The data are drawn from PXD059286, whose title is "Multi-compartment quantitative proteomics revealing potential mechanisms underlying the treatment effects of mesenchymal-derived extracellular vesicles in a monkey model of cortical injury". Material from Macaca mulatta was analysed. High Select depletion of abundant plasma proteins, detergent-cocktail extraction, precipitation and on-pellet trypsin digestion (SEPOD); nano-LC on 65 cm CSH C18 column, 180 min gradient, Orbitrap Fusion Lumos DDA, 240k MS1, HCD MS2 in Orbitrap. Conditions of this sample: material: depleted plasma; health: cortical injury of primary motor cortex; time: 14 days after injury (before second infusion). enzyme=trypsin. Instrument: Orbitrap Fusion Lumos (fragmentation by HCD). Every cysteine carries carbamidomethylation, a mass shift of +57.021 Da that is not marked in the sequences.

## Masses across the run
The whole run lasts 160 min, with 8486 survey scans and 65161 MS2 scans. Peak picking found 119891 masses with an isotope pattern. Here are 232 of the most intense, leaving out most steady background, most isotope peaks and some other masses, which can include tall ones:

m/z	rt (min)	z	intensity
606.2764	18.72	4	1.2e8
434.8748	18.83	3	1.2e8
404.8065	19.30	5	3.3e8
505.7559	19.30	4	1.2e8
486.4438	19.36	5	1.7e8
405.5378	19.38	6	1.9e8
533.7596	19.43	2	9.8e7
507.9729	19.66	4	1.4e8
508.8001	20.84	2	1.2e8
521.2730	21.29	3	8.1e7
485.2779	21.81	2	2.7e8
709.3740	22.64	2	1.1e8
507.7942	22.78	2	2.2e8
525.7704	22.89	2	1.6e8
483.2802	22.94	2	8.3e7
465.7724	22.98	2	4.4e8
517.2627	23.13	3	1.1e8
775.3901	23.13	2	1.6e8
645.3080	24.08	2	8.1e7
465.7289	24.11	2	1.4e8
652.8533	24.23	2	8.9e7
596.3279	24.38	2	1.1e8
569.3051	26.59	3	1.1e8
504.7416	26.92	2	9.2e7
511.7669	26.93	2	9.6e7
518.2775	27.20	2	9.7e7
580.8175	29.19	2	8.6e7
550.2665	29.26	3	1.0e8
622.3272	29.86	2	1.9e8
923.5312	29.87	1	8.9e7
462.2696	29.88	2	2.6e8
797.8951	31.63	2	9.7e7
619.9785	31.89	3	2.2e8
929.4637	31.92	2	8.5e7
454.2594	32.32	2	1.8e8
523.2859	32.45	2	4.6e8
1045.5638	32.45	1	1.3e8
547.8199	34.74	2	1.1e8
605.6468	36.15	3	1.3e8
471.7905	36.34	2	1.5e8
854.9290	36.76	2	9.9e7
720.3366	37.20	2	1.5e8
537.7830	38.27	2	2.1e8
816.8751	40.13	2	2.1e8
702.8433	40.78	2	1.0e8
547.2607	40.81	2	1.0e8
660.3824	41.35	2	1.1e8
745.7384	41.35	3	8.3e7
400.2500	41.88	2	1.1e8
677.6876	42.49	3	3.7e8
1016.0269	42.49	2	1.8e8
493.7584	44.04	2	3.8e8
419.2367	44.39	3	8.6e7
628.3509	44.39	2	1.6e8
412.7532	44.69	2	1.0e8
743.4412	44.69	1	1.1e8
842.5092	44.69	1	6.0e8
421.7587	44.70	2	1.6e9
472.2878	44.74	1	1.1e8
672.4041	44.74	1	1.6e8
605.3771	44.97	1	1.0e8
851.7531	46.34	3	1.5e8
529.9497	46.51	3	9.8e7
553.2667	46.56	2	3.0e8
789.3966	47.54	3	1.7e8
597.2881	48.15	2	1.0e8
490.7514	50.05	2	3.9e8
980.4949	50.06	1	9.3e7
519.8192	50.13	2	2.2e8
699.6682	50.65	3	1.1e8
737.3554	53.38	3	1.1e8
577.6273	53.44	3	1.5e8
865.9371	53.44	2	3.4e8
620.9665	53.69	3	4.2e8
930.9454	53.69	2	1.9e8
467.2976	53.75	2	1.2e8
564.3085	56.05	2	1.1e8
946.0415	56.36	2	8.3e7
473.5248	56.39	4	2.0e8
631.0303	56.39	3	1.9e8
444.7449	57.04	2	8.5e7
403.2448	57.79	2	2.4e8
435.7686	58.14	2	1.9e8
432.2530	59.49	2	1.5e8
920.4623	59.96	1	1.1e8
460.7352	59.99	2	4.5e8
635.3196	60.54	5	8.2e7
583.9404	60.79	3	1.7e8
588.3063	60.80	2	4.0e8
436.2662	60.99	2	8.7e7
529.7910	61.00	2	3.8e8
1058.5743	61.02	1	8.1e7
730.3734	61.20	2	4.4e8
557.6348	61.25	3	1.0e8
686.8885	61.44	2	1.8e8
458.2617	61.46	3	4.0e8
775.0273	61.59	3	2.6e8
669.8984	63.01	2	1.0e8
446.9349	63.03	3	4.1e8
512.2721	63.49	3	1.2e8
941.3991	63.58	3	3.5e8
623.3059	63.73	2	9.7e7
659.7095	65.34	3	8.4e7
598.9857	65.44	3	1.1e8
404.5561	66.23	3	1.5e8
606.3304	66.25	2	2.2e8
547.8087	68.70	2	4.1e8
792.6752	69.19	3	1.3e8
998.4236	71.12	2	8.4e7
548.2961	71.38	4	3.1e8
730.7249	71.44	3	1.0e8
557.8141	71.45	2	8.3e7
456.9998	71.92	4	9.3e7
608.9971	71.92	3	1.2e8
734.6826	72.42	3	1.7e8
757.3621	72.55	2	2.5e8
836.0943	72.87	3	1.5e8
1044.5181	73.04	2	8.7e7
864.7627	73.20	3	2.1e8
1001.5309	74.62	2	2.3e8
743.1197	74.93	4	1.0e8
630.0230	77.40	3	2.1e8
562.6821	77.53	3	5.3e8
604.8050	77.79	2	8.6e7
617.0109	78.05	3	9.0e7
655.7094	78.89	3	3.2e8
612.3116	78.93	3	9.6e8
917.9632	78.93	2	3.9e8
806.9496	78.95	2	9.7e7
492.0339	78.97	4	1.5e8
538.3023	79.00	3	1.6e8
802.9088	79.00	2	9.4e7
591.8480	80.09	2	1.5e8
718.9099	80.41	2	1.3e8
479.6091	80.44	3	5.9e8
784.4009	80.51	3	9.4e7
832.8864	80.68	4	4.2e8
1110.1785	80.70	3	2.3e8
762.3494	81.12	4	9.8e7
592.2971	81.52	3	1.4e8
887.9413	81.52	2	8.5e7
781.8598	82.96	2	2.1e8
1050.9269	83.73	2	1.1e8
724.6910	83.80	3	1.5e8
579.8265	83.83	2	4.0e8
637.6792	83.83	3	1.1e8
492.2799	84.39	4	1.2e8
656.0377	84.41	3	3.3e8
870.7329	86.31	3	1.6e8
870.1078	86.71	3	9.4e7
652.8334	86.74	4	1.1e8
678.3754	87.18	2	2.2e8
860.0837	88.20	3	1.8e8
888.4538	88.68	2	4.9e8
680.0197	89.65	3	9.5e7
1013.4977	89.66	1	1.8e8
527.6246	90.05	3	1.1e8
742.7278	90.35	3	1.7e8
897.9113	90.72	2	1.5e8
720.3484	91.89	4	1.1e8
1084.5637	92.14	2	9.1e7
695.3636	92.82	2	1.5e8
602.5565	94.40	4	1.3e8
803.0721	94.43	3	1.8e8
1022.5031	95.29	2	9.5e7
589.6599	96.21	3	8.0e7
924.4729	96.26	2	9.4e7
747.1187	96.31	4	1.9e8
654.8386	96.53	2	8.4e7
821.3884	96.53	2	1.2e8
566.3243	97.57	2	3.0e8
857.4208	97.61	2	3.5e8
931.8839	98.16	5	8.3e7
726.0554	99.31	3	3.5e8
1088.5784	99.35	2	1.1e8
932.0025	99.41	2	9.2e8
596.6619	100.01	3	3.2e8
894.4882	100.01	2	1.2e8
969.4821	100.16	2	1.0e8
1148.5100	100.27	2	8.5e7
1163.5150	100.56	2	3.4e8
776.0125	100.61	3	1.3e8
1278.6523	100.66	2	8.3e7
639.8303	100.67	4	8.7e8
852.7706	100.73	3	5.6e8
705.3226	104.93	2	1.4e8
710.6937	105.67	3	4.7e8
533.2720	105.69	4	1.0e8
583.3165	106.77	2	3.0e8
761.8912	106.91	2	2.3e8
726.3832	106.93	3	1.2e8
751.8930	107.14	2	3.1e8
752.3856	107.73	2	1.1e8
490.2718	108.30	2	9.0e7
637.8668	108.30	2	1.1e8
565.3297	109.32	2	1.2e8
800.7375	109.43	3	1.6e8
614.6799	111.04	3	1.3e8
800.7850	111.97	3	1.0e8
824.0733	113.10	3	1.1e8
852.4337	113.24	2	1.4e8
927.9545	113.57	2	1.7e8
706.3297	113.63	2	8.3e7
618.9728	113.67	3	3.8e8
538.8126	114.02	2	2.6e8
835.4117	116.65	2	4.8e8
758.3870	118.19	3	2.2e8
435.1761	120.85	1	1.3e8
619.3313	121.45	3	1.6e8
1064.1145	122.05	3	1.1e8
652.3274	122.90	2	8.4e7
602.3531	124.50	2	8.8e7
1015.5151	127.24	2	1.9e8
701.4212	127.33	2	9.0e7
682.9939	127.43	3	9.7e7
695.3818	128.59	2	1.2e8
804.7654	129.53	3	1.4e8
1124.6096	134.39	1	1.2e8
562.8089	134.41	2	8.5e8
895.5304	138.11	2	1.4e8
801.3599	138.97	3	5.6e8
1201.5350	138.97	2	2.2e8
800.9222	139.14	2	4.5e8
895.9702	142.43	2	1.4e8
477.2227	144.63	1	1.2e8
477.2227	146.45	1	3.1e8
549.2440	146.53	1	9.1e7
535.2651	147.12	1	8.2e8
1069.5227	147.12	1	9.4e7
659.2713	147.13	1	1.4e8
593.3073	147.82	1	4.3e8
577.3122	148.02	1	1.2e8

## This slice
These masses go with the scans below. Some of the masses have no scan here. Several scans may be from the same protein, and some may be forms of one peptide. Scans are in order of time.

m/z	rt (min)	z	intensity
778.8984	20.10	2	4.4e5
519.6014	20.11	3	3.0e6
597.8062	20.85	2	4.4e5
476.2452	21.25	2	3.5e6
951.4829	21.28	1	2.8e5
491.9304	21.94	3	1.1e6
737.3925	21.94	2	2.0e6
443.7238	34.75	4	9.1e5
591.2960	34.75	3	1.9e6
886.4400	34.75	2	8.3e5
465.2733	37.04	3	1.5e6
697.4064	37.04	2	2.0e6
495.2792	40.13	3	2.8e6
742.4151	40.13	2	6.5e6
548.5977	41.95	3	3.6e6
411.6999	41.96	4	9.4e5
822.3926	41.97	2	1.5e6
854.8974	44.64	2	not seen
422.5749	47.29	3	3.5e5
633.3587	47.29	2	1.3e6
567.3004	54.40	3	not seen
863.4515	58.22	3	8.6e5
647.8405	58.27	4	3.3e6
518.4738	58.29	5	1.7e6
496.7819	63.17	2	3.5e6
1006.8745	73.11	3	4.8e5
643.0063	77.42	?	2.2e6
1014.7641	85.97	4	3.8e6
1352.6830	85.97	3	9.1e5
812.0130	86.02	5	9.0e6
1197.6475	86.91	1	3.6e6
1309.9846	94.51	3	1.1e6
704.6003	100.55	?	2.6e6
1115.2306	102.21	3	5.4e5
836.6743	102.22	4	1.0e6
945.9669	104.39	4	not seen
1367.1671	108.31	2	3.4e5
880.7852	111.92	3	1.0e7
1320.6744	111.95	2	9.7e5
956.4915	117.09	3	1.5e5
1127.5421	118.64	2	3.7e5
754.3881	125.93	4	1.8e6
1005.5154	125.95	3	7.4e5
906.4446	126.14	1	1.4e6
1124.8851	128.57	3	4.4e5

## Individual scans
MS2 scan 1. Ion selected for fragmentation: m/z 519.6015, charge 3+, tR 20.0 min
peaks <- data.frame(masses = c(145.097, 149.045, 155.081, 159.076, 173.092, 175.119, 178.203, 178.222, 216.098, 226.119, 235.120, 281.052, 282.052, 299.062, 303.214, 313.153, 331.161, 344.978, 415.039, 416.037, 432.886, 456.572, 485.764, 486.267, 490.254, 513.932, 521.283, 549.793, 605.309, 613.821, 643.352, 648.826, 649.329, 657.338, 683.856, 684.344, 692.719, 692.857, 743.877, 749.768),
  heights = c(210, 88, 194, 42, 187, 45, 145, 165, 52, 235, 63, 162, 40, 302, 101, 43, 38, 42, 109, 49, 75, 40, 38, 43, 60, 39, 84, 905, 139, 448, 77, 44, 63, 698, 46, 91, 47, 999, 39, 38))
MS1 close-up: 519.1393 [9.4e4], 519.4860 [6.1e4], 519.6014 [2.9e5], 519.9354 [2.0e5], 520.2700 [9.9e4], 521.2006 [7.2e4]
Assigned peaks: y(14)++ 692.857; y(11)++ 549.793; y(13)++ 657.338; y(12)++ 613.821; b(3)-H2O 226.119; a(2) 145.097; b(2)-H2O 155.081; b(2) 173.092; y(12)-NH3++ 605.309; y(14)-NH3++ 684.344; y(10)++ 521.283; y(13)-NH3++ isotope 649.329; int SQ 216.098; y(14)-H2O++ 683.856; y(1) 175.119; y(13)-NH3++ 648.826; y(9)++ isotope 486.267; b(4)-H2O 313.153; int AS 159.076; y(9)++ 485.764; b(4) 331.161
Peptide: ATASQGASQARAPQGR
Match confidence: 90%

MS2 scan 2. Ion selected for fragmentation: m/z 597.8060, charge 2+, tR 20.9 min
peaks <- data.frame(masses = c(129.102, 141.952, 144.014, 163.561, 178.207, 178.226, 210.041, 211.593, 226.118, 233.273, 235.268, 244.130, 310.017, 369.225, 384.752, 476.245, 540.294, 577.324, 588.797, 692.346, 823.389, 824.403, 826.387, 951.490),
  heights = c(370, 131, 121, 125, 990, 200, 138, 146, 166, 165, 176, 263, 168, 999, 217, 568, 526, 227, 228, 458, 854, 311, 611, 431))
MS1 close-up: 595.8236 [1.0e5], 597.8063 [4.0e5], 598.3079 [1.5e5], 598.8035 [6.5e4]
Assigned peaks: y(3) 369.225; y(7) 823.389; b(7) 826.387; y(8)++ 476.245; y(9)++ 540.294; y(6) 692.346; y(8) 951.490; b(2) 244.130; precursor-H2O++ 588.797; y(5) 577.324; b(2)-H2O 226.118
Peptide: DKKMDAHPPR
Match confidence: 99%

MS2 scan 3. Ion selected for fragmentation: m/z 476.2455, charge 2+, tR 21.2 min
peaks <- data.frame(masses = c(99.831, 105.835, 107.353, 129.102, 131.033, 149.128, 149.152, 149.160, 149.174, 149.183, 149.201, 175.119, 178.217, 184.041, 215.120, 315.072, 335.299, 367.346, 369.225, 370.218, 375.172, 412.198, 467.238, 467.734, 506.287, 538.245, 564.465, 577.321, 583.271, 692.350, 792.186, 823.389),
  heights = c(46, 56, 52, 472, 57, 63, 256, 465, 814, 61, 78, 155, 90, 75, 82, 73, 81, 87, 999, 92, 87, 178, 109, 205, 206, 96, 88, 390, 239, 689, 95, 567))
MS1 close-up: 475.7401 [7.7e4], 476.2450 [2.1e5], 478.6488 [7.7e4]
Against scan 2, this peptide measures about 243.12 Da lighter. The peaks in common include scan 2's y(3), y(5), y(6) and y(7). Moved by the same mass: that scan's b(7) to 583.271 (b(5) here).
Assigned peaks: y(3) 369.225; y(6) 692.350; y(7) 823.389; y(5) 577.321; b(5) 583.271; y(4) 506.287; precursor-NH3++ 467.734; y(7)++ 412.198; y(1) 175.119; precursor-H2O++ 467.238; b(3) 375.172
Peptide: KMDAHPPR
Match confidence: 99%

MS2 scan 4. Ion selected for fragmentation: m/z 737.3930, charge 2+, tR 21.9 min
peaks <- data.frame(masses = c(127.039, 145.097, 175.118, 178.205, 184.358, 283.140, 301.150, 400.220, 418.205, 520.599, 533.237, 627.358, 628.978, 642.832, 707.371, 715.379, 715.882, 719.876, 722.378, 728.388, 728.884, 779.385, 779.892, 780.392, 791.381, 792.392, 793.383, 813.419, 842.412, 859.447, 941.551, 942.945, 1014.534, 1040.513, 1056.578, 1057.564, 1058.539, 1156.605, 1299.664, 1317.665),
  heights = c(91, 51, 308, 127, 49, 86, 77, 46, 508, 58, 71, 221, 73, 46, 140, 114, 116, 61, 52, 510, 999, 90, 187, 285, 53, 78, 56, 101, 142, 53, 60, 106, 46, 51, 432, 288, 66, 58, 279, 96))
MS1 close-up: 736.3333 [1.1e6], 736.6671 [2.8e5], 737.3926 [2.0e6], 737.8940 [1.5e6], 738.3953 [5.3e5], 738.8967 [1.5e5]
Assigned peaks: precursor-NH3++ 728.884; precursor-H2O++ 728.388; y(3) 418.205; b(10) 1056.578; y(1) 175.118; b(12) 1299.664; y(7)-NH3 842.412; b(3)-H2O 283.140; b(3) 301.150; y(4) 533.237; b(9) 941.551; y(10)-NH3 1156.605; y(7) 859.447; a(2) 145.097; b(4) 400.220; y(11)-NH3++ 642.832
Peptide: ATQVSKGIRDNER
Match confidence: 99%

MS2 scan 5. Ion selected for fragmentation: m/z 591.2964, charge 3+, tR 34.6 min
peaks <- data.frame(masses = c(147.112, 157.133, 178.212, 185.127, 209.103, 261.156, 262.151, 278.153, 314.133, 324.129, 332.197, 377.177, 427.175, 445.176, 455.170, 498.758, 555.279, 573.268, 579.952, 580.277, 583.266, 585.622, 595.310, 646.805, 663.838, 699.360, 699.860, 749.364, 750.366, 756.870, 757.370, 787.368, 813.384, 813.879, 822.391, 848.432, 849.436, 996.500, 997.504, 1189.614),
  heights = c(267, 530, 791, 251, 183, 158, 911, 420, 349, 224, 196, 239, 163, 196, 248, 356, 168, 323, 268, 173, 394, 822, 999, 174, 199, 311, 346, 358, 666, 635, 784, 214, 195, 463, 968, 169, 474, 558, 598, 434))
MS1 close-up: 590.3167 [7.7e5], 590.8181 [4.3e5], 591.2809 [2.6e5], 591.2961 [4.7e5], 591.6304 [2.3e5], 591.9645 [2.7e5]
Against scan 3, the neutral mass is about 820.39 Da heavier. Recurring here: that scan's b(5). Shifted by that mass, divided by the ion's charge: scan 3's y(3) to 1189.614 (y(10) here), y(7)++ to 822.391 (y(14)++ here).
Assigned peaks: y(10)++ 595.310; y(14)++ 822.391; precursor-NH3+++ 585.622; y(13)++ isotope 757.370; y(13)++ 756.870; y(14)-NH3++ 813.879; y(10) 1189.614; b(5) 583.266; y(12)++ isotope 699.860; y(12)++ 699.360; y(1) 147.112; int MDAH 455.170; int DAH 324.129; y(11)++ 663.838; int LFA 332.197; b(14)++ 813.384; y(2) 261.156
Peptide: KMDAHPPRLFACSNK
Match confidence: 99%

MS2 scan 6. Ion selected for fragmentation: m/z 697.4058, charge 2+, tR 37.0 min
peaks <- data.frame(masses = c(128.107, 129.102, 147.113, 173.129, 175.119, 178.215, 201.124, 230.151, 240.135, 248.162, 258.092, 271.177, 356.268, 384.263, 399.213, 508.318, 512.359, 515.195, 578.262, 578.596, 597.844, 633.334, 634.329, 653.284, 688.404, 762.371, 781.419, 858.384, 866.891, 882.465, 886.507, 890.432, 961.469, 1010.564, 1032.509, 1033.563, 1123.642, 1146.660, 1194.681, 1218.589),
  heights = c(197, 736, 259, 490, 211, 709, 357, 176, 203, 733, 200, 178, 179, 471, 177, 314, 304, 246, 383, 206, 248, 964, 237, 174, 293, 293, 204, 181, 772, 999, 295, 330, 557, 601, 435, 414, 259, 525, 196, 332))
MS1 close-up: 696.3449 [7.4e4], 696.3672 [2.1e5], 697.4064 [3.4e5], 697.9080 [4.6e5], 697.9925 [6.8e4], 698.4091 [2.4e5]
Assigned peaks: y(8) 882.465; y(1)-H2O 129.102; y(2) 248.162; y(9) 1010.564; b(11) 1146.660; b(4) 384.263; b(10) 1033.563; y(4) 508.318; b(5) 512.359; b(9) 886.507; precursor-H2O++ 688.404; y(1) 147.113; y(10) 1123.642; y(11)++ 597.844; y(7) 781.419; y(11) 1194.681; a(4) 356.268; b(3) 271.177; y(2)-H2O 230.151
Peptide: KAALKTASDFITK
Match confidence: 99%

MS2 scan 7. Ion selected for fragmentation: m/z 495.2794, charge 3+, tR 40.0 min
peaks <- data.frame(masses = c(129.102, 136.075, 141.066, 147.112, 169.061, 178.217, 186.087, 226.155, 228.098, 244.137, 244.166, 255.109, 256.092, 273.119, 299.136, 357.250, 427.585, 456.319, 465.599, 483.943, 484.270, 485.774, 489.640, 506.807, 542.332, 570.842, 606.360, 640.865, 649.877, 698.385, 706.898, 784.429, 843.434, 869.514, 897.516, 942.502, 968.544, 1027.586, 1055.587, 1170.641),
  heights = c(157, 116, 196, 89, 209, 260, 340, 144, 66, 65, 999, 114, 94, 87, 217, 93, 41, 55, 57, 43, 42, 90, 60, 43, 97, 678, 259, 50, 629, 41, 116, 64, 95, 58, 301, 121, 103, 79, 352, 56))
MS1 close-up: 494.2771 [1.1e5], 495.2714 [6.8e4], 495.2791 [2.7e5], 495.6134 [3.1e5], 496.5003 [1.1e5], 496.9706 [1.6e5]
Assigned peaks: y(2) 244.166; y(11)++ 570.842; y(13)++ 649.877; b(2) 186.087; y(12)++ 606.360; b(2)-NH3 169.061; y(1)-H2O 129.102; y(2)-H2O 226.155; y(14)++ 706.898; b(3)-H2O 255.109; y(10)++ 542.332; b(3)-NH3 256.092; y(3) 357.250; y(1) 147.112; b(3) 273.119; y(4) 456.319; y(13)-H2O++ 640.865; y(9)++ 506.807; y(14)-NH3++ 698.385
Peptide: ANSAGATRAVEVLPK
Match confidence: 99%

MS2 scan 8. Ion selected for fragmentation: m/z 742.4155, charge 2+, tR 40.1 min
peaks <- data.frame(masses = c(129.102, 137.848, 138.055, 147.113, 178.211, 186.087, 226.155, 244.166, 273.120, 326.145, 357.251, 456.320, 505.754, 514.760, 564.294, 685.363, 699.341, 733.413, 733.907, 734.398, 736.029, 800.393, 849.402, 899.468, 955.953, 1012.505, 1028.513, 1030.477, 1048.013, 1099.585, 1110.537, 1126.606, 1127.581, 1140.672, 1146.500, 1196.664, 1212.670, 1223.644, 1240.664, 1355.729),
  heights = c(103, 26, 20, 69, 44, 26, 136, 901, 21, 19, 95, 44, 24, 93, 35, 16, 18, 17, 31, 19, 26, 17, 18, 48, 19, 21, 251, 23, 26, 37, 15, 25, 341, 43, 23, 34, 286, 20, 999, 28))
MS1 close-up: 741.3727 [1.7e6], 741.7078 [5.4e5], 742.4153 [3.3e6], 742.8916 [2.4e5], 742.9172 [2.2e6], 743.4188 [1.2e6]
The same neutral mass as scan 7, at another charge and at about the same time. The peaks in common include scan 7's b(2), b(3), y(1), y(2), y(3) and y(4).
Assigned peaks: b(13) 1240.664; y(2) 244.166; b(12) 1127.581; a(13) 1212.670; b(11) 1028.513; y(2)-H2O 226.155; y(1)-H2O 129.102; y(3) 357.251; b(11)++ 514.760; y(1) 147.113; b(10) 899.468; y(4) 456.320; y(11) 1140.672; a(12) 1099.585; b(12)++ 564.294; precursor-NH3++ 733.907; b(2) 186.087; b(11)-H2O++ 505.754; b(3) 273.120; b(13)-NH3 1223.644; b(4)-H2O 326.145; b(9) 800.393; precursor-H2O++ 733.413
Peptide: ANSAGATRAVEVLPK
Match confidence: 99%

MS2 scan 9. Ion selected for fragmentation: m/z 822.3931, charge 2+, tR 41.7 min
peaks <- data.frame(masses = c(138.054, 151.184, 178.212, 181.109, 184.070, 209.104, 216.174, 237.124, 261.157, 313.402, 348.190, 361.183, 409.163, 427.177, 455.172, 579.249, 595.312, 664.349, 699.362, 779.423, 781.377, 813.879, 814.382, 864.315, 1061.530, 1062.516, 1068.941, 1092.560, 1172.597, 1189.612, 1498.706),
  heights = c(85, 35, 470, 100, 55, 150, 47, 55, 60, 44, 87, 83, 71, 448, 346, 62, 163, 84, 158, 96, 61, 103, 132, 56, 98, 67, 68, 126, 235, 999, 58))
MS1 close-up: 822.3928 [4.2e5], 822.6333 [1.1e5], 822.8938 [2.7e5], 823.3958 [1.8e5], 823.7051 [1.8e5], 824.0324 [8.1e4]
Relative to scan 5, the neutral mass is about 128.10 Da lighter. The peaks in common include scan 5's y(2), y(10), y(10)++ and y(12)++. Shifted by that mass: scan 5's b(5) to 455.172 (b(4) here).
Assigned peaks: y(10) 1189.612; a(4) 427.177; b(4) 455.172; y(10)-NH3 1172.597; y(10)++ 595.312; y(12)++ 699.362; int AH 209.104; precursor-NH3++ isotope 814.382; y(9) 1092.560; precursor-NH3++ 813.879; int AH-CO 181.109; y(3) 348.190; y(5) 579.249; y(2) 261.157
Peptide: MDAHPPRLFACSNK
Match confidence: 90%

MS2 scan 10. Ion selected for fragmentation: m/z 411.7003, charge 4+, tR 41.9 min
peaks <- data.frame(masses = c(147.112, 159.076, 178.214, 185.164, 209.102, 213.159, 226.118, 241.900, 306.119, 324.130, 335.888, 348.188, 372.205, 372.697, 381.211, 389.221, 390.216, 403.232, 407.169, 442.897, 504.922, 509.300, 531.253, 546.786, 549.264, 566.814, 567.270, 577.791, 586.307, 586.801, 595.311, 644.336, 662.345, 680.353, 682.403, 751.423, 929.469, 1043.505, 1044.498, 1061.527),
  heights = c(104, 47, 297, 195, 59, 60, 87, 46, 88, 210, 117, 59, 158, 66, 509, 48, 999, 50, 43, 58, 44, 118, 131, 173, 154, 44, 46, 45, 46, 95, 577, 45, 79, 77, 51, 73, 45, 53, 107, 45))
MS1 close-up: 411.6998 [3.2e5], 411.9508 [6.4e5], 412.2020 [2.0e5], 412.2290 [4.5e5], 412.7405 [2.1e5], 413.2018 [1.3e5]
Assigned peaks: y(10)++ 595.311; int DAH 324.130; y(9)++ 546.786; y(1) 147.112; y(10)-NH3++ 586.801; y(3) 348.188; y(11)+++ 442.897; int PPRLFA 682.403; y(10)-H2O++ 586.307; y(13)+++ 504.922
Peptide: MDAHPPRLFACSNK
Match confidence: 90%

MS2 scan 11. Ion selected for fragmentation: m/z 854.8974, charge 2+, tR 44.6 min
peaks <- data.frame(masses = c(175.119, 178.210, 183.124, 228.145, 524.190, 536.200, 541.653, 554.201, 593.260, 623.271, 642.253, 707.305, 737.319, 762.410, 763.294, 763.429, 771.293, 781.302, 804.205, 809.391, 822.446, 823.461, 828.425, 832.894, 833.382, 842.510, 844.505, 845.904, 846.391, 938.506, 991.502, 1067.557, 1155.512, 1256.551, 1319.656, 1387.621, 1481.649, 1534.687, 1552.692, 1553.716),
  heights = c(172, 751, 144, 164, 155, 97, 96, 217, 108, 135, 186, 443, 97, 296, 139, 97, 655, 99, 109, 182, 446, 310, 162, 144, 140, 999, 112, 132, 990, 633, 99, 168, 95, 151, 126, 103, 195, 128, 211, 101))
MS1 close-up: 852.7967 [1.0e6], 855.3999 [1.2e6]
Assigned peaks: precursor-NH3++ 846.391; y(5) 771.293; b(9) 938.506; y(13) 1552.692; y(12) 1481.649; y(4) 642.253; y(1) 175.119; b(10) 1067.557; b(2) 228.145; y(10) 1256.551; precursor-H2O++ 845.904; b(13) 1534.687; b(12) 1387.621; y(9) 1155.512
Peptide: RAPQTGIVDECCFR
Match confidence: 99%

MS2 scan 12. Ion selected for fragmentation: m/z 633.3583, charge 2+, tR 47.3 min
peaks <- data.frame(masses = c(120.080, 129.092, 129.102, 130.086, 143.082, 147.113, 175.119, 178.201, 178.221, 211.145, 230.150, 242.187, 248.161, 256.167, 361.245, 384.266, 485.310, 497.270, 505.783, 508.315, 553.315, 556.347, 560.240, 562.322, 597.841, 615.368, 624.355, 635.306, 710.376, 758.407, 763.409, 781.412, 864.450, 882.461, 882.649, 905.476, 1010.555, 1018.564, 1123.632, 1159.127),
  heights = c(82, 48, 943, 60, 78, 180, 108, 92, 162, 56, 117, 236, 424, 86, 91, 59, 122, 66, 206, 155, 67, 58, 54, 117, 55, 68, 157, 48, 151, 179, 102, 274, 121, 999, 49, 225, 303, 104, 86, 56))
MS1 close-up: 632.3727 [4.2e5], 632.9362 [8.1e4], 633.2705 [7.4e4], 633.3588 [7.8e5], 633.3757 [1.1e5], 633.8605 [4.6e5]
Against scan 6, the neutral mass is about 128.10 Da lighter. Shared peaks include that scan's y(1), y(2), y(4), y(7), y(8), y(9), y(10) and y(11)++. Shifted by that mass: scan 6's b(3) to 143.082 (b(2) here), b(4) to 256.167 (b(3) here), b(5) to 384.266 (b(4) here), b(9) to 758.407 (b(8) here), b(10) to 905.476 (b(9) here).
Assigned peaks: y(8) 882.461; y(1)-H2O 129.102; y(2) 248.161; y(9) 1010.555; y(7) 781.412; int LK 242.187; b(9) 905.476; y(9)++ 505.783; y(1) 147.113; b(8) 758.407; precursor-H2O++ 624.355; y(4) 508.315; y(6) 710.376; b(5) 485.310; y(8)-H2O 864.450; y(2)-H2O 230.150; y(10)++ 562.322; b(10) 1018.564; y(7)-H2O 763.409; y(3) 361.245; b(3) 256.167; y(10) 1123.632; immonium F 120.080; b(2) 143.082; y(10)-H2O++ 553.315; y(9)-NH3++ 497.270; y(1)-NH3 130.086; b(4) 384.266; b(6) 556.347; y(11)++ 597.841
Peptide: AALKTASDFITK
Match confidence: 99%

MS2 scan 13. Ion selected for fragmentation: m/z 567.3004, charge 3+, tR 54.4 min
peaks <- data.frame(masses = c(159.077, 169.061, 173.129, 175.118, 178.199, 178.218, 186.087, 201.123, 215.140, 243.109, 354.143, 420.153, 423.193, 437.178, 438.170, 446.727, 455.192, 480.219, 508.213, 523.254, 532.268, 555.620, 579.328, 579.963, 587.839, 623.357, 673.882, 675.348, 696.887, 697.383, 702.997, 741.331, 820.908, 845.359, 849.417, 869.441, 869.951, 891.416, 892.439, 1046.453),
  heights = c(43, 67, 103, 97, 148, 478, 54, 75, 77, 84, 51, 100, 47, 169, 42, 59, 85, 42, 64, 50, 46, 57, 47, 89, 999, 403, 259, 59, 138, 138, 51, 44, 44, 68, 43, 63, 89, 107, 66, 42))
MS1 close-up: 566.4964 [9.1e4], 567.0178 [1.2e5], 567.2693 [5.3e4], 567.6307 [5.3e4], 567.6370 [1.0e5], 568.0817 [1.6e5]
Assigned peaks: y(10)++ 587.839; y(11)++ 623.357; y(12)++ 673.882; b(5)-H2O 437.178; y(1) 175.118; b(5) 455.192; int GGQ 243.109; b(2) 169.061; b(6)-H2O 508.213; int GQ 186.087; b(4) 354.143; y(10)-NH3++ 579.328; int AS 159.077
Peptide: (-18.01)-EGGQTAPASTRLFQVR
Match confidence: 35%

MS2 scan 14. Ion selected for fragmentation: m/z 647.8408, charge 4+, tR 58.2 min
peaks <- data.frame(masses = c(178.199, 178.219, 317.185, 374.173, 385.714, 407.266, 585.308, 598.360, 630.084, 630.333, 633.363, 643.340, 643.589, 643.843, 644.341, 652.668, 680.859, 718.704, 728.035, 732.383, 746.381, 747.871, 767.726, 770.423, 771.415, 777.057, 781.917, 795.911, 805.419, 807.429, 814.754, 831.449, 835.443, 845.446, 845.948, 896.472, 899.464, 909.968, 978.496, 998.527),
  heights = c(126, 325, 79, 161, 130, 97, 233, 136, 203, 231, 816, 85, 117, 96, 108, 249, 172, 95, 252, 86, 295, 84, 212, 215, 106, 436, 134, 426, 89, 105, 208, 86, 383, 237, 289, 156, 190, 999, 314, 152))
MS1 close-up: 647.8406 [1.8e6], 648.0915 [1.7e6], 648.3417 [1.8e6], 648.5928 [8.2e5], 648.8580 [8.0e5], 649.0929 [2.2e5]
Assigned peaks: b(17)++ 909.968; y(5) 633.363; b(21)+++ 777.057; b(15)++ 795.911; b(8) 835.443; b(18)++ 978.496; b(14)++ 746.381; b(16)++ isotope 845.948; b(20)+++ 728.035; b(18)+++ 652.668; b(16)++ 845.446; y(15)+++ 585.308; y(22)++++ isotope 630.333; y(6) 770.423; b(22)+++ 814.754; y(22)++++ 630.084; y(7) 899.464; b(13)++ 680.859; int PEF 374.173; y(8) 998.527; y(6)++ 385.714; precursor-NH3++++ 643.589; y(21)+++ 807.429; y(3) 407.266; precursor-NH3++++ isotope 643.843; precursor-H2O++++ 643.340; y(5)++ 317.185
Peptide: APQGRVPEARPNSMVVEHPEFLK
Match confidence: 99%

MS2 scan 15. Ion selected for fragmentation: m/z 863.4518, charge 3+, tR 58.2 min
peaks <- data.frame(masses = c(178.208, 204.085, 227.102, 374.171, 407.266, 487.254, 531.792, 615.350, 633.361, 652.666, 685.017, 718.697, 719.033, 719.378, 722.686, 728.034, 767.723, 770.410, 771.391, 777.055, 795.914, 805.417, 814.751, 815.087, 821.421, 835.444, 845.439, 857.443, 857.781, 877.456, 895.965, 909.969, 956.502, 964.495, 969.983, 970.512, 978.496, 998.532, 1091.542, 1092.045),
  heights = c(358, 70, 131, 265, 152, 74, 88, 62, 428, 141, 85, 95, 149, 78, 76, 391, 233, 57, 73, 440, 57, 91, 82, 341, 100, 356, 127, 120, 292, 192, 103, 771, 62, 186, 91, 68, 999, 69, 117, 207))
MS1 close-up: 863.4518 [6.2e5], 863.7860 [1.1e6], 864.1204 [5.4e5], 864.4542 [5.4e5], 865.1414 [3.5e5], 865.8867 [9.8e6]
Same neutral mass as scan 14, at another charge and at about the same time. The peaks in common include scan 14's b(8), b(15)++, b(16)++, b(17)++, b(18)++, y(3), y(5) and y(8).
Assigned peaks: b(18)++ 978.496; b(17)++ 909.969; y(5) 633.361; b(8) 835.444; precursor-NH3+++ 857.781; int PEF 374.171; b(20)++ isotope 1092.045; y(15)++ 877.456; y(3) 407.266; int PE 227.102; b(16)++ 845.439; precursor-H2O+++ 857.443; b(20)++ 1091.542; b(18)-NH3++ 969.983; b(10)++ 531.792; int PEFL 487.254; y(8) 998.532; y(5)-H2O 615.350; b(15)++ 795.914
Peptide: APQGRVPEARPNSMVVEHPEFLK
Match confidence: 90%

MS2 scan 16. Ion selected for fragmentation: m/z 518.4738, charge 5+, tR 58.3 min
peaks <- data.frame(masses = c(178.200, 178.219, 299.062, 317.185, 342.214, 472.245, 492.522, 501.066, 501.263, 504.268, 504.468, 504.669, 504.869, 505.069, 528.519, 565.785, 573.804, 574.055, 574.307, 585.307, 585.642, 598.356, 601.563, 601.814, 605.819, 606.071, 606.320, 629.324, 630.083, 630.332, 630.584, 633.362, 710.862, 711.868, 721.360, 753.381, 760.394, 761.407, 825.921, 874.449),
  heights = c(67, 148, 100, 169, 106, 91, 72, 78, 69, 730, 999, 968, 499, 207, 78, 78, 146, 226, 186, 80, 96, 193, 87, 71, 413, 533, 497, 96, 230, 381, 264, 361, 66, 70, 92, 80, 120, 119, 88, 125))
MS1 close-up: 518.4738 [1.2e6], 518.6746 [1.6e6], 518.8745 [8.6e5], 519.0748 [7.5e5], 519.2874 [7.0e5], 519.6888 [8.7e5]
Same neutral mass as scan 14, at another charge and at about the same time. Recurring here: that scan's y(5), y(5)++ and y(15)+++.
Assigned peaks: y(22)^5 isotope 504.468; y(22)^5 2nd isotope 504.669; y(22)^5 504.268; y(22)^5 3rd isotope 504.869; y(10)-NH3++ 606.320; y(10)-H2O++ 605.819; y(5) 633.362; y(5)++ 317.185; y(15)+++ isotope 585.642; y(6)-NH3 753.381; y(15)+++ 585.307
Peptide: APQGRVPEARPNSMVVEHPEFLK
Match confidence: 60%

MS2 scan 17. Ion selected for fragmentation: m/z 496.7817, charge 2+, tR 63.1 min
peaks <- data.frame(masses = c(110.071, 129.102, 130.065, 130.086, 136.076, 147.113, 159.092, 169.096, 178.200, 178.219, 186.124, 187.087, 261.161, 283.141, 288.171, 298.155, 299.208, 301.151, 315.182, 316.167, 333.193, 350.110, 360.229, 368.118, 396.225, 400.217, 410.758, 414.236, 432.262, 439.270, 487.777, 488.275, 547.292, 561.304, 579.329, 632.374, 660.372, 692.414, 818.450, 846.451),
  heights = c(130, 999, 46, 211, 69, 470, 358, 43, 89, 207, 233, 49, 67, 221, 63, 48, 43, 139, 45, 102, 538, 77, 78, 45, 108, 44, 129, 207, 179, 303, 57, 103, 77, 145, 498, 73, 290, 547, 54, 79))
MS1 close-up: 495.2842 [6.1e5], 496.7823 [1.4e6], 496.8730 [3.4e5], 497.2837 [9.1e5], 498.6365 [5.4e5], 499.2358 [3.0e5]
Assigned peaks: y(1)-H2O 129.102; y(5) 692.414; y(2) 333.193; y(4) 579.329; y(1) 147.113; immonium W 159.092; y(7)++ 439.270; b(6) 660.372; int GK 186.124; b(3)-H2O 283.141; y(1)-NH3 130.086; b(4) 414.236; y(3) 432.262; b(5) 561.304; b(3) 301.151; y(6)++ 410.758; b(4)-H2O 396.225; y(2)-NH3 316.167; b(7) 846.451; int IFV 360.229; a(6) 632.374; int IF 261.161; precursor-H2O++ 487.777; y(2)-H2O 315.182; int GKI 299.208
Peptide: DGKIFVWK
Match confidence: 99%

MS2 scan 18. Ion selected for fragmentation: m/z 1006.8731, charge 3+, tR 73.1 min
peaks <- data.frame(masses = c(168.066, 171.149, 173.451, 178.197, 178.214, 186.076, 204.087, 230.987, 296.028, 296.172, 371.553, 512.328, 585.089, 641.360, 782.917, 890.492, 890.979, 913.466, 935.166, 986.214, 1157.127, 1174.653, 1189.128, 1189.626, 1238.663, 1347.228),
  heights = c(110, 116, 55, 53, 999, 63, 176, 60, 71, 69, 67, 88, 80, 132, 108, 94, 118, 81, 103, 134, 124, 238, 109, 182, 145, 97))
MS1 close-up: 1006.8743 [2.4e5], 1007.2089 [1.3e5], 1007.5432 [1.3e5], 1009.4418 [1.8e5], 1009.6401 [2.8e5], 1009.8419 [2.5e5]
Assigned peaks: y(22)++ isotope 1189.626; y(11) 1238.663; b(6) 641.360; a(2) 171.149; y(22)++ 1189.128; b(17)++ 890.492; b(5) 512.328
Peptide: VVQGKEPAHLMSLFGGKPM(+15.99)IIYKGGTSR isolated at M+1
Match confidence: 55%
Close rivals: VVQGKEPAHLMSLFGGKP(+15.99)MIIYKGGTSR isolated at M+1 (5%)

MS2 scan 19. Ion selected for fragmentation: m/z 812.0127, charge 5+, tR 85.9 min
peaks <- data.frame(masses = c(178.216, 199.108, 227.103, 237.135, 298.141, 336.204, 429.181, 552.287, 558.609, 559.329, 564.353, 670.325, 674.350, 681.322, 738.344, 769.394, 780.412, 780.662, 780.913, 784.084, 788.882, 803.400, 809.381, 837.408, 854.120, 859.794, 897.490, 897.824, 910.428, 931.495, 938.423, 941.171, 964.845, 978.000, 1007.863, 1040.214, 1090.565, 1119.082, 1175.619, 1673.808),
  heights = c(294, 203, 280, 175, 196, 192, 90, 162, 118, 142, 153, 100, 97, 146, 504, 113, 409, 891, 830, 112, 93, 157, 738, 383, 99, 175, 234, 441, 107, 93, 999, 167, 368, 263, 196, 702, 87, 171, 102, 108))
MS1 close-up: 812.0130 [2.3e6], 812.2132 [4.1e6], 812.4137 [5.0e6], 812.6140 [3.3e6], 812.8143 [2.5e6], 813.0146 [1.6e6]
Assigned peaks: b(9) 938.423; b(8) 809.381; y(30)+++ 1040.214; b(7) 738.344; y(26)+++ isotope 897.824; y(16)++ 837.408; y(28)+++ 964.845; int EP 227.103; y(19)++ 978.000; y(26)+++ 897.490; int EP-CO 199.108; y(29)+++ 1007.863; int AEP 298.141; b(3) 336.204; b(2) 237.135; y(25)+++ 859.794; y(22)++ 1119.082; y(27)+++ 941.171; y(7) 803.400; b(6) 681.322; y(5) 559.329; y(16)+++ 558.609; y(23)+++ 784.084; y(16) 1673.808; a(9) 910.428; y(23)++ 1175.619; int PEAMLQ 670.325; y(8) 931.495; y(15)++ 788.882; int PEAM 429.181; y(21)++ 1090.565
Peptide: VHVSEEGAEPEAMLQVLGPKPALPAGTEDTAKEDAANRK
Match confidence: 99%

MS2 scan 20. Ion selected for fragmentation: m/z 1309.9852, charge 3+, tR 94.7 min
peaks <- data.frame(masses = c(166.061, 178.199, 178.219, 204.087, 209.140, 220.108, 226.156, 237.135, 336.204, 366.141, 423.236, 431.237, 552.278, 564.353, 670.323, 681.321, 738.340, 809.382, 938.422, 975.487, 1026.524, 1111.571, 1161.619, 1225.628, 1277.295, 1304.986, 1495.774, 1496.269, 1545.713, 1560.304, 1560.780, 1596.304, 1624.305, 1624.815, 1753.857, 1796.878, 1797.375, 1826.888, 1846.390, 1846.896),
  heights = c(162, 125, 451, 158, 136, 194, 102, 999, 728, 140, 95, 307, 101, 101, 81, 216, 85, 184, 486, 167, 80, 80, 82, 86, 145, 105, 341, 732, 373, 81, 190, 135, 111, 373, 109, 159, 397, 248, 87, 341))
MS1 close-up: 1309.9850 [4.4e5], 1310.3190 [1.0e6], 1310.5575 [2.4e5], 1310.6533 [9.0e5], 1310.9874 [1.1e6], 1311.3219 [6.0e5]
Against scan 19, this peptide measures about 128.09 Da lighter. Shared peaks include scan 19's b(2), b(3), b(6), b(7), b(8) and b(9). Shifted by that mass, divided by the ion's charge: that scan's y(5) to 431.237 (y(4) here), y(16) to 1545.713 (y(15) here), y(21)++ to 1026.524 (y(20)++ here), y(23)++ to 1111.571 (y(22)++ here).
Assigned peaks: b(2) 237.135; y(29)++ isotope 1496.269; b(3) 336.204; b(9) 938.422; y(35)++ isotope 1797.375; y(32)++ isotope 1624.815; y(15) 1545.713; y(29)++ 1495.774; y(4) 431.237; y(18) 1826.888; b(6) 681.321; b(8) 809.382; y(9) 975.487; y(35)++ 1796.878; a(2) 209.140; y(32)++ 1624.305; int PK 226.156; b(5) 552.278; b(4) 423.236; b(7) 738.340; int PEAMLQ 670.323; y(22)++ 1111.571; y(20)++ 1026.524
Peptide: VHVSEEGAEPEAMLQVLGPKPALPAGTEDTAKEDAANR
Match confidence: 90%

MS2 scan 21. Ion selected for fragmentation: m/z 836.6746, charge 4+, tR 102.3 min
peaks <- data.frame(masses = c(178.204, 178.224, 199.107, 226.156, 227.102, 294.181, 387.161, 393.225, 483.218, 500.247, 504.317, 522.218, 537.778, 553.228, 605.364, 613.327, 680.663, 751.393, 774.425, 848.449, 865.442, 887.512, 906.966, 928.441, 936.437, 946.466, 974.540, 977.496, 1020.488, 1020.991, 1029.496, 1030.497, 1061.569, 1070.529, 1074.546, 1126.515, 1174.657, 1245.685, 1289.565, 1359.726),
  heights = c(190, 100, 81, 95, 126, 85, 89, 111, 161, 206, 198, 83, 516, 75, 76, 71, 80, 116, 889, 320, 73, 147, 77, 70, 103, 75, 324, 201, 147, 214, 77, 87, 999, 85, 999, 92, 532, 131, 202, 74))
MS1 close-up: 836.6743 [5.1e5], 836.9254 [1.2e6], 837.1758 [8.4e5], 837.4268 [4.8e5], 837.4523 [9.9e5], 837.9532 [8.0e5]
Assigned peaks: y(10) 1074.546; y(10)++ 537.778; y(8) 848.449; b(18)-NH3++ 1020.991; b(11) 1289.565; y(9) 977.496; y(4) 504.317; b(18)-H2O++ 1020.488; int PE 227.102; b(16)++ 936.437; int PK 226.156; b(10) 1126.515; y(2) 294.181; b(5) 522.218; int TP 199.107; y(17)-NH3++ 906.966; b(18)++ 1029.496; y(5) 605.364
Peptide: TASDFITKM(+15.99)DYPKQTQVSVLPEGGETPLFK
Match confidence: 90%
Looks chimeric with: LSNNALSSLPQGVFAR, 2+, precursor 837.45. Ions: y(3) 393.225; b(5) 500.247; b(6) 613.327; y(7) 774.425; y(8) 887.512; y(9) 974.540; y(10) 1061.569; y(11) 1174.657; y(12) 1245.685

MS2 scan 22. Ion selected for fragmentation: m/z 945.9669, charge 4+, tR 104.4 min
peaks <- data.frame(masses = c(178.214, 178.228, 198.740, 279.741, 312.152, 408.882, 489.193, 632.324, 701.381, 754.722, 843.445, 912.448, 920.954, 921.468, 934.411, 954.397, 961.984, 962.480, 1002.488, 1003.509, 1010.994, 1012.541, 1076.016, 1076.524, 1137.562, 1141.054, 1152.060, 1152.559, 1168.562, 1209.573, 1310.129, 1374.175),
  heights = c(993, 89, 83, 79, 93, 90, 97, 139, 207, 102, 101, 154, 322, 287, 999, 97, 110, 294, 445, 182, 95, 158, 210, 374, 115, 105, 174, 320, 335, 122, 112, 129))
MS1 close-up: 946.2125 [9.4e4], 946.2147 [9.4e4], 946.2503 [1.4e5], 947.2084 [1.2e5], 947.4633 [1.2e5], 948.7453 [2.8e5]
Assigned peaks: y(17)++ 1002.488; y(18)++ isotope 1076.524; y(20)++ 1168.562; y(16)++ 920.954; y(18)++ 1076.016; b(7) 701.381; b(10) 1012.541; y(16)-NH3++ 912.448; b(13)-H2O++ 632.324; int PVD 312.152
Peptide: IEGSSKVPVDPATYGQFYGGDSYIILYNYRHGGR isolated at M+1
Match confidence: 60%

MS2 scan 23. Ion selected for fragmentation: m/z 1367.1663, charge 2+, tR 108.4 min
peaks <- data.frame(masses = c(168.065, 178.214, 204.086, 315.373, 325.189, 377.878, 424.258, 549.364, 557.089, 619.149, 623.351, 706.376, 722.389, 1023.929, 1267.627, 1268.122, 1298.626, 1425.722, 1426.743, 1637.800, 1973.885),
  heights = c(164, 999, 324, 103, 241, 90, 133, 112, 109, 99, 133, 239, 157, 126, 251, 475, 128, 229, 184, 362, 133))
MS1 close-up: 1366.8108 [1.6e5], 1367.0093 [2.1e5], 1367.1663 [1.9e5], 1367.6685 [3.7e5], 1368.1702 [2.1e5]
Assigned peaks: y(24)++ isotope 1268.122; y(15) 1637.800; y(24)++ 1267.627; int QPV 325.189; y(13) 1425.722; y(7) 722.389; b(6) 623.351
Peptide: AQPVQVAEGSEPDGFWEALGGKAAYR
Match confidence: 60%

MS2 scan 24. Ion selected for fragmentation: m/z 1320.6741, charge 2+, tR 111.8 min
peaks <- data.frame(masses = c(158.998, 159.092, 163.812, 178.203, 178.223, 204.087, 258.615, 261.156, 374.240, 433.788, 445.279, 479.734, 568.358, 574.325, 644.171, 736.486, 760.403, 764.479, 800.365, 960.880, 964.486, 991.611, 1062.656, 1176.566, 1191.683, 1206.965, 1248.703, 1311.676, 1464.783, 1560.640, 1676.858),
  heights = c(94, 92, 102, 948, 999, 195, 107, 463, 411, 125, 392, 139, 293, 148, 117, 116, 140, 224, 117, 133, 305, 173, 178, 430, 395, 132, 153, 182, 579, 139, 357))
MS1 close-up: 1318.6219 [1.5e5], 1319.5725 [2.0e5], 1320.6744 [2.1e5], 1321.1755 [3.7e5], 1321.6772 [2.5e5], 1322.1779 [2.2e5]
Assigned peaks: b(14) 1464.783; y(3) 261.156; y(11) 1176.566; y(4) 374.240; b(11) 1191.683; y(5) 445.279; b(16) 1676.858; y(9) 964.486; b(5) 568.358; b(7) 764.479; precursor-H2O++ 1311.676; b(10) 1062.656; b(9) 991.611; b(12) 1248.703; y(6) 574.325; y(7) 760.403; a(7) 736.486; immonium W 159.092
Peptide: VLRAQPVQVAEGSEPDGFWEALGGK
Match confidence: 99%

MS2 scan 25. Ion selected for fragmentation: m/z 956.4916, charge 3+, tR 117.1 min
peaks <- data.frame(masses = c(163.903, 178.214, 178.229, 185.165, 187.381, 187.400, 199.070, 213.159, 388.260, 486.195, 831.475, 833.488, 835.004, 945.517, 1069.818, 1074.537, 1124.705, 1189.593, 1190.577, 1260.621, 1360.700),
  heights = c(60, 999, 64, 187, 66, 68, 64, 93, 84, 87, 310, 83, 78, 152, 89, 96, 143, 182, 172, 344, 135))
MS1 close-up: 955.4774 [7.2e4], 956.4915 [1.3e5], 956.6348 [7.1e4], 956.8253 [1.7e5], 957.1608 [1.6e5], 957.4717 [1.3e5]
Assigned peaks: y(12) 1260.621; y(8) 831.475; y(11) 1189.593; y(9) 945.517; y(10) 1074.537; y(4) 388.260
Peptide: LYKVSNGAGTMSVSLVADENPFAQGALK
Match confidence: 60%

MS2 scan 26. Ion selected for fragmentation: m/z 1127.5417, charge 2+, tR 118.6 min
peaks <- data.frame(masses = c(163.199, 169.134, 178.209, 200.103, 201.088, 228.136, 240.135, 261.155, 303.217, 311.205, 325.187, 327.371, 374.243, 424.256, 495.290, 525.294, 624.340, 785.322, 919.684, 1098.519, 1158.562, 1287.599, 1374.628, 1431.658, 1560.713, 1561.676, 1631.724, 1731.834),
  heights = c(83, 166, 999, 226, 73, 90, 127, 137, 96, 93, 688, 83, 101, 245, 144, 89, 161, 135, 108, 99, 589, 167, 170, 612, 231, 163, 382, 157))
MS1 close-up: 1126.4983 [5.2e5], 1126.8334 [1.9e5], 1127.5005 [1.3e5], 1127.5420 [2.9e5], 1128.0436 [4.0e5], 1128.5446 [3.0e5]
Assigned peaks: int QPV 325.187; y(14) 1431.658; y(11) 1158.562; y(16) 1631.724; int PVQV 424.256; y(15) 1560.713; b(2) 200.103; y(13) 1374.628; y(12) 1287.599; int PVQVA 495.290; y(3) 261.155; y(4) 374.243; int VQ 228.136; int AE 201.088
Peptide: AQPVQVAEGSEPD(-18.01)GFWEALGGK
Match confidence: 30%
Close rivals: AQPVQVAEGSEPDGFWE(-18.01)ALGGK (5%)

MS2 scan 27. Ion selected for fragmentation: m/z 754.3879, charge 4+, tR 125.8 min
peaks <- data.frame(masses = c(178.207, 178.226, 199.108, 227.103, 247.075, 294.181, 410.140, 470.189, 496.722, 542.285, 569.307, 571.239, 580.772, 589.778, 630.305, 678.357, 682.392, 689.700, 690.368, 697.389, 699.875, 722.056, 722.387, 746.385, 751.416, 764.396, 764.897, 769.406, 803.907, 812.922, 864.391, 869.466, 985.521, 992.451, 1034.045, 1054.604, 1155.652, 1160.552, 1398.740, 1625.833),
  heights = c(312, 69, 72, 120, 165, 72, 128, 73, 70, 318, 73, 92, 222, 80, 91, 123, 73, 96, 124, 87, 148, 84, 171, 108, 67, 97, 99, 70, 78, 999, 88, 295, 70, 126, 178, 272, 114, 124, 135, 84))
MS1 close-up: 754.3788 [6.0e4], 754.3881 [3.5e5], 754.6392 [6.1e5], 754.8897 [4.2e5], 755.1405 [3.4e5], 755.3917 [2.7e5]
Assigned peaks: y(14)++ 812.922; y(14)+++ 542.285; y(15)++ 869.466; y(8) 1054.604; b(10)-H2O++ 580.772; b(2) 247.075; y(12)++ 699.875; y(12) 1398.740; b(3) 410.140; b(8) 992.451; b(10)-H2O 1160.552; int PE 227.103; y(9) 1155.652; y(13)++ isotope 764.897; y(13)++ 764.396; int PEGGET 571.239; b(11)-H2O++ 630.305; b(7) 864.391; b(10)++ 589.778; y(14)-H2O++ 803.907; y(4) 569.307; int PEGGE 470.189; int PKQTQV 682.392; int TP 199.108; y(2) 294.181; b(8)++ 496.722
Peptide: MDYPKQTQVSVLPEGGETPLFKQFFK
Match confidence: 99%

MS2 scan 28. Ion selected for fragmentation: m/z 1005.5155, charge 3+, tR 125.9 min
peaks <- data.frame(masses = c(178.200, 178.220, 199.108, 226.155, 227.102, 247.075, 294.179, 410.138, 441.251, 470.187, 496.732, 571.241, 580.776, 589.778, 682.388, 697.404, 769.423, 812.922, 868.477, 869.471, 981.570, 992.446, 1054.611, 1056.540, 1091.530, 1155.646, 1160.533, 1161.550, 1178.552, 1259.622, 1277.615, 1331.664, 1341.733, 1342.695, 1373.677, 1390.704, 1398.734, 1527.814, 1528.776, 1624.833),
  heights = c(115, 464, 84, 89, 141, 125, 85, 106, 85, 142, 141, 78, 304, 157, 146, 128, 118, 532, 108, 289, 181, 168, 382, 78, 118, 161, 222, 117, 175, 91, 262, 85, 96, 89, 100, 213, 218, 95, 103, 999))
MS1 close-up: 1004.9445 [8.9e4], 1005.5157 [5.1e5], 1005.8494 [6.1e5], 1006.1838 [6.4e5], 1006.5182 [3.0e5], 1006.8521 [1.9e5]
The same neutral mass as scan 27, at another charge and at about the same time. The peaks in common include scan 27's b(8)++, b(10)++, y(2), y(8), y(9), y(12), y(14)++ and y(15)++.
Assigned peaks: y(14) 1624.833; y(14)++ 812.922; y(8) 1054.611; b(10)-H2O++ 580.776; y(15)++ 869.471; b(11) 1277.615; b(10)-H2O 1160.533; y(12) 1398.734; b(12) 1390.704; b(10) 1178.552; b(8) 992.446; y(9) 1155.646; b(10)++ 589.778; int PKQTQV 682.388; int PEGGE 470.187; int PE 227.102; b(8)++ 496.732; y(5) 697.404; b(2) 247.075; b(9) 1091.530; b(3) 410.138; b(12)-NH3 1373.677; y(11) 1341.733; y(13) 1527.814; b(11)-H2O 1259.622; int PK 226.155; y(3) 441.251; y(2) 294.179; int TP 199.108
Peptide: MDYPKQTQVSVLPEGGETPLFKQFFK
Match confidence: 99%

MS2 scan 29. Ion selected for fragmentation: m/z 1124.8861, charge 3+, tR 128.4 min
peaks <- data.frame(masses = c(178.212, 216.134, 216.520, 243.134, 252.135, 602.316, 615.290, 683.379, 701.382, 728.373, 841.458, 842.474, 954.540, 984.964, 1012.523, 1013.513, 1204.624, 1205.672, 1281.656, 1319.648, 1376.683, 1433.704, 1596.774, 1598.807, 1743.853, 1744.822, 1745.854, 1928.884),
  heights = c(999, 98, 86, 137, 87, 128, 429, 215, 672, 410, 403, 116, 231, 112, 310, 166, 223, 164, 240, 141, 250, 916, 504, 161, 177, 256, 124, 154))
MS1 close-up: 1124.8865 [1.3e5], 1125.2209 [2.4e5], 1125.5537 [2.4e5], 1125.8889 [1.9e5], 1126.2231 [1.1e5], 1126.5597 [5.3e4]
Assigned peaks: y(12) 1433.704; b(7) 701.382; y(13) 1596.774; y(4) 615.290; y(5) 728.373; y(6) 841.458; b(10) 1012.523; y(11) 1376.683; b(13) 1281.656; y(7) 954.540; y(9) 1204.624; b(7)-H2O 683.379; y(14) 1743.853; y(16) 1928.884; y(10) 1319.648; b(2) 243.134; b(6) 602.316; int SK 216.134
Peptide: IEGSSKVPVDPATYGQFYGGDSYIILYNYR
Match confidence: 99%

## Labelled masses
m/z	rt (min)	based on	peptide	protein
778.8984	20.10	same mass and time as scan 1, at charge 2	ATASQGASQARAPQGR	GSN
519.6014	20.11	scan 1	ATASQGASQARAPQGR	GSN
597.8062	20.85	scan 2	DKKMDAHPPR	GSN
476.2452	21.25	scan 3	KMDAHPPR	GSN
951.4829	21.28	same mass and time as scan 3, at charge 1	KMDAHPPR	GSN
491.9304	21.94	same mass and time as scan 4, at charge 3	ATQVSKGIRDNER	GSN
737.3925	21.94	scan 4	ATQVSKGIRDNER	GSN
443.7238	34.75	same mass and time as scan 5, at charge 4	KMDAHPPRLFACSNK	GSN
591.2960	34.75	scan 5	KMDAHPPRLFACSNK	GSN
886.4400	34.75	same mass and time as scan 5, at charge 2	KMDAHPPRLFACSNK	GSN
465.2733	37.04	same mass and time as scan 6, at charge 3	KAALKTASDFITK	GSN
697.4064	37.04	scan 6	KAALKTASDFITK	GSN
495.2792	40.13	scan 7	ANSAGATRAVEVLPK	GSN
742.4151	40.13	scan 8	ANSAGATRAVEVLPK	GSN
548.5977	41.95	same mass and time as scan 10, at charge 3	MDAHPPRLFACSNK	GSN
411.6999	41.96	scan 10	MDAHPPRLFACSNK	GSN
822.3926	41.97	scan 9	MDAHPPRLFACSNK	GSN
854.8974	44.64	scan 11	RAPQTGIVDECCFR	IGF1
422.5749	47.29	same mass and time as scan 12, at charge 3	AALKTASDFITK	GSN
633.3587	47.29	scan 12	AALKTASDFITK	GSN
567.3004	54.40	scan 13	(-18.01)-EGGQTAPASTRLFQVR (only a guess)	GSN, if the peptide is right
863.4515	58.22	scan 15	APQGRVPEARPNSMVVEHPEFLK	GSN
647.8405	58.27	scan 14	APQGRVPEARPNSMVVEHPEFLK	GSN
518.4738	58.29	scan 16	APQGRVPEARPNSMVVEHPEFLK (uncertain)	GSN, if the peptide is right
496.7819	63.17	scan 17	DGKIFVWK	GSN
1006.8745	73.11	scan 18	VVQGKEPAHLMSLFGGKPM(+15.99)IIYKGGTSR isolated at M+1 (uncertain)	GSN, if the peptide is right
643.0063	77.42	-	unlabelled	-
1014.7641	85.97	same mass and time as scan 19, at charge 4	VHVSEEGAEPEAMLQVLGPKPALPAGTEDTAKEDAANRK	GSN
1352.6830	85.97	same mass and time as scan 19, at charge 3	VHVSEEGAEPEAMLQVLGPKPALPAGTEDTAKEDAANRK	GSN
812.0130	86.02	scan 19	VHVSEEGAEPEAMLQVLGPKPALPAGTEDTAKEDAANRK	GSN
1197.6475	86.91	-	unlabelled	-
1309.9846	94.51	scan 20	VHVSEEGAEPEAMLQVLGPKPALPAGTEDTAKEDAANR	GSN
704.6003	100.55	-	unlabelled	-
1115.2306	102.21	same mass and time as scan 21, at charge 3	TASDFITKM(+15.99)DYPKQTQVSVLPEGGETPLFK	GSN
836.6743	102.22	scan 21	TASDFITKM(+15.99)DYPKQTQVSVLPEGGETPLFK	GSN
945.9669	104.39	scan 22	IEGSSKVPVDPATYGQFYGGDSYIILYNYRHGGR isolated at M+1 (uncertain)	GSN, if the peptide is right
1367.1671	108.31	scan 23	AQPVQVAEGSEPDGFWEALGGKAAYR (uncertain)	GSN, if the peptide is right
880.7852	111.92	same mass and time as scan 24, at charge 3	VLRAQPVQVAEGSEPDGFWEALGGK	GSN
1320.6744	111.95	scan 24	VLRAQPVQVAEGSEPDGFWEALGGK	GSN
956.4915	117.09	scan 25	LYKVSNGAGTMSVSLVADENPFAQGALK (uncertain)	GSN, if the peptide is right
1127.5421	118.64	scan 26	AQPVQVAEGSEPD(-18.01)GFWEALGGK (only a guess)	GSN, if the peptide is right
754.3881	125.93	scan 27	MDYPKQTQVSVLPEGGETPLFKQFFK	GSN
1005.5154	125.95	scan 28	MDYPKQTQVSVLPEGGETPLFKQFFK	GSN
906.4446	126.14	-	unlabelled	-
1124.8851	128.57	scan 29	IEGSSKVPVDPATYGQFYGGDSYIILYNYR	GSN

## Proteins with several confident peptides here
- Scans 1, 2, 3, 4, 5, 6, 7, 8, 9, 10, 12, 14, 15, 17, 19, 20, 21, 24, 27, 28 and 29: 17 peptides of Gelsolin (GSN, F7HP21). These scans cover residues 55-88, 267-279, 285-323, 366-373, 383-421, 479-508, 597-611, 651-675 and 686-702 of its 809 residues. Scans 13, 16, 18, 22, 23, 25 and 26 may belong here too.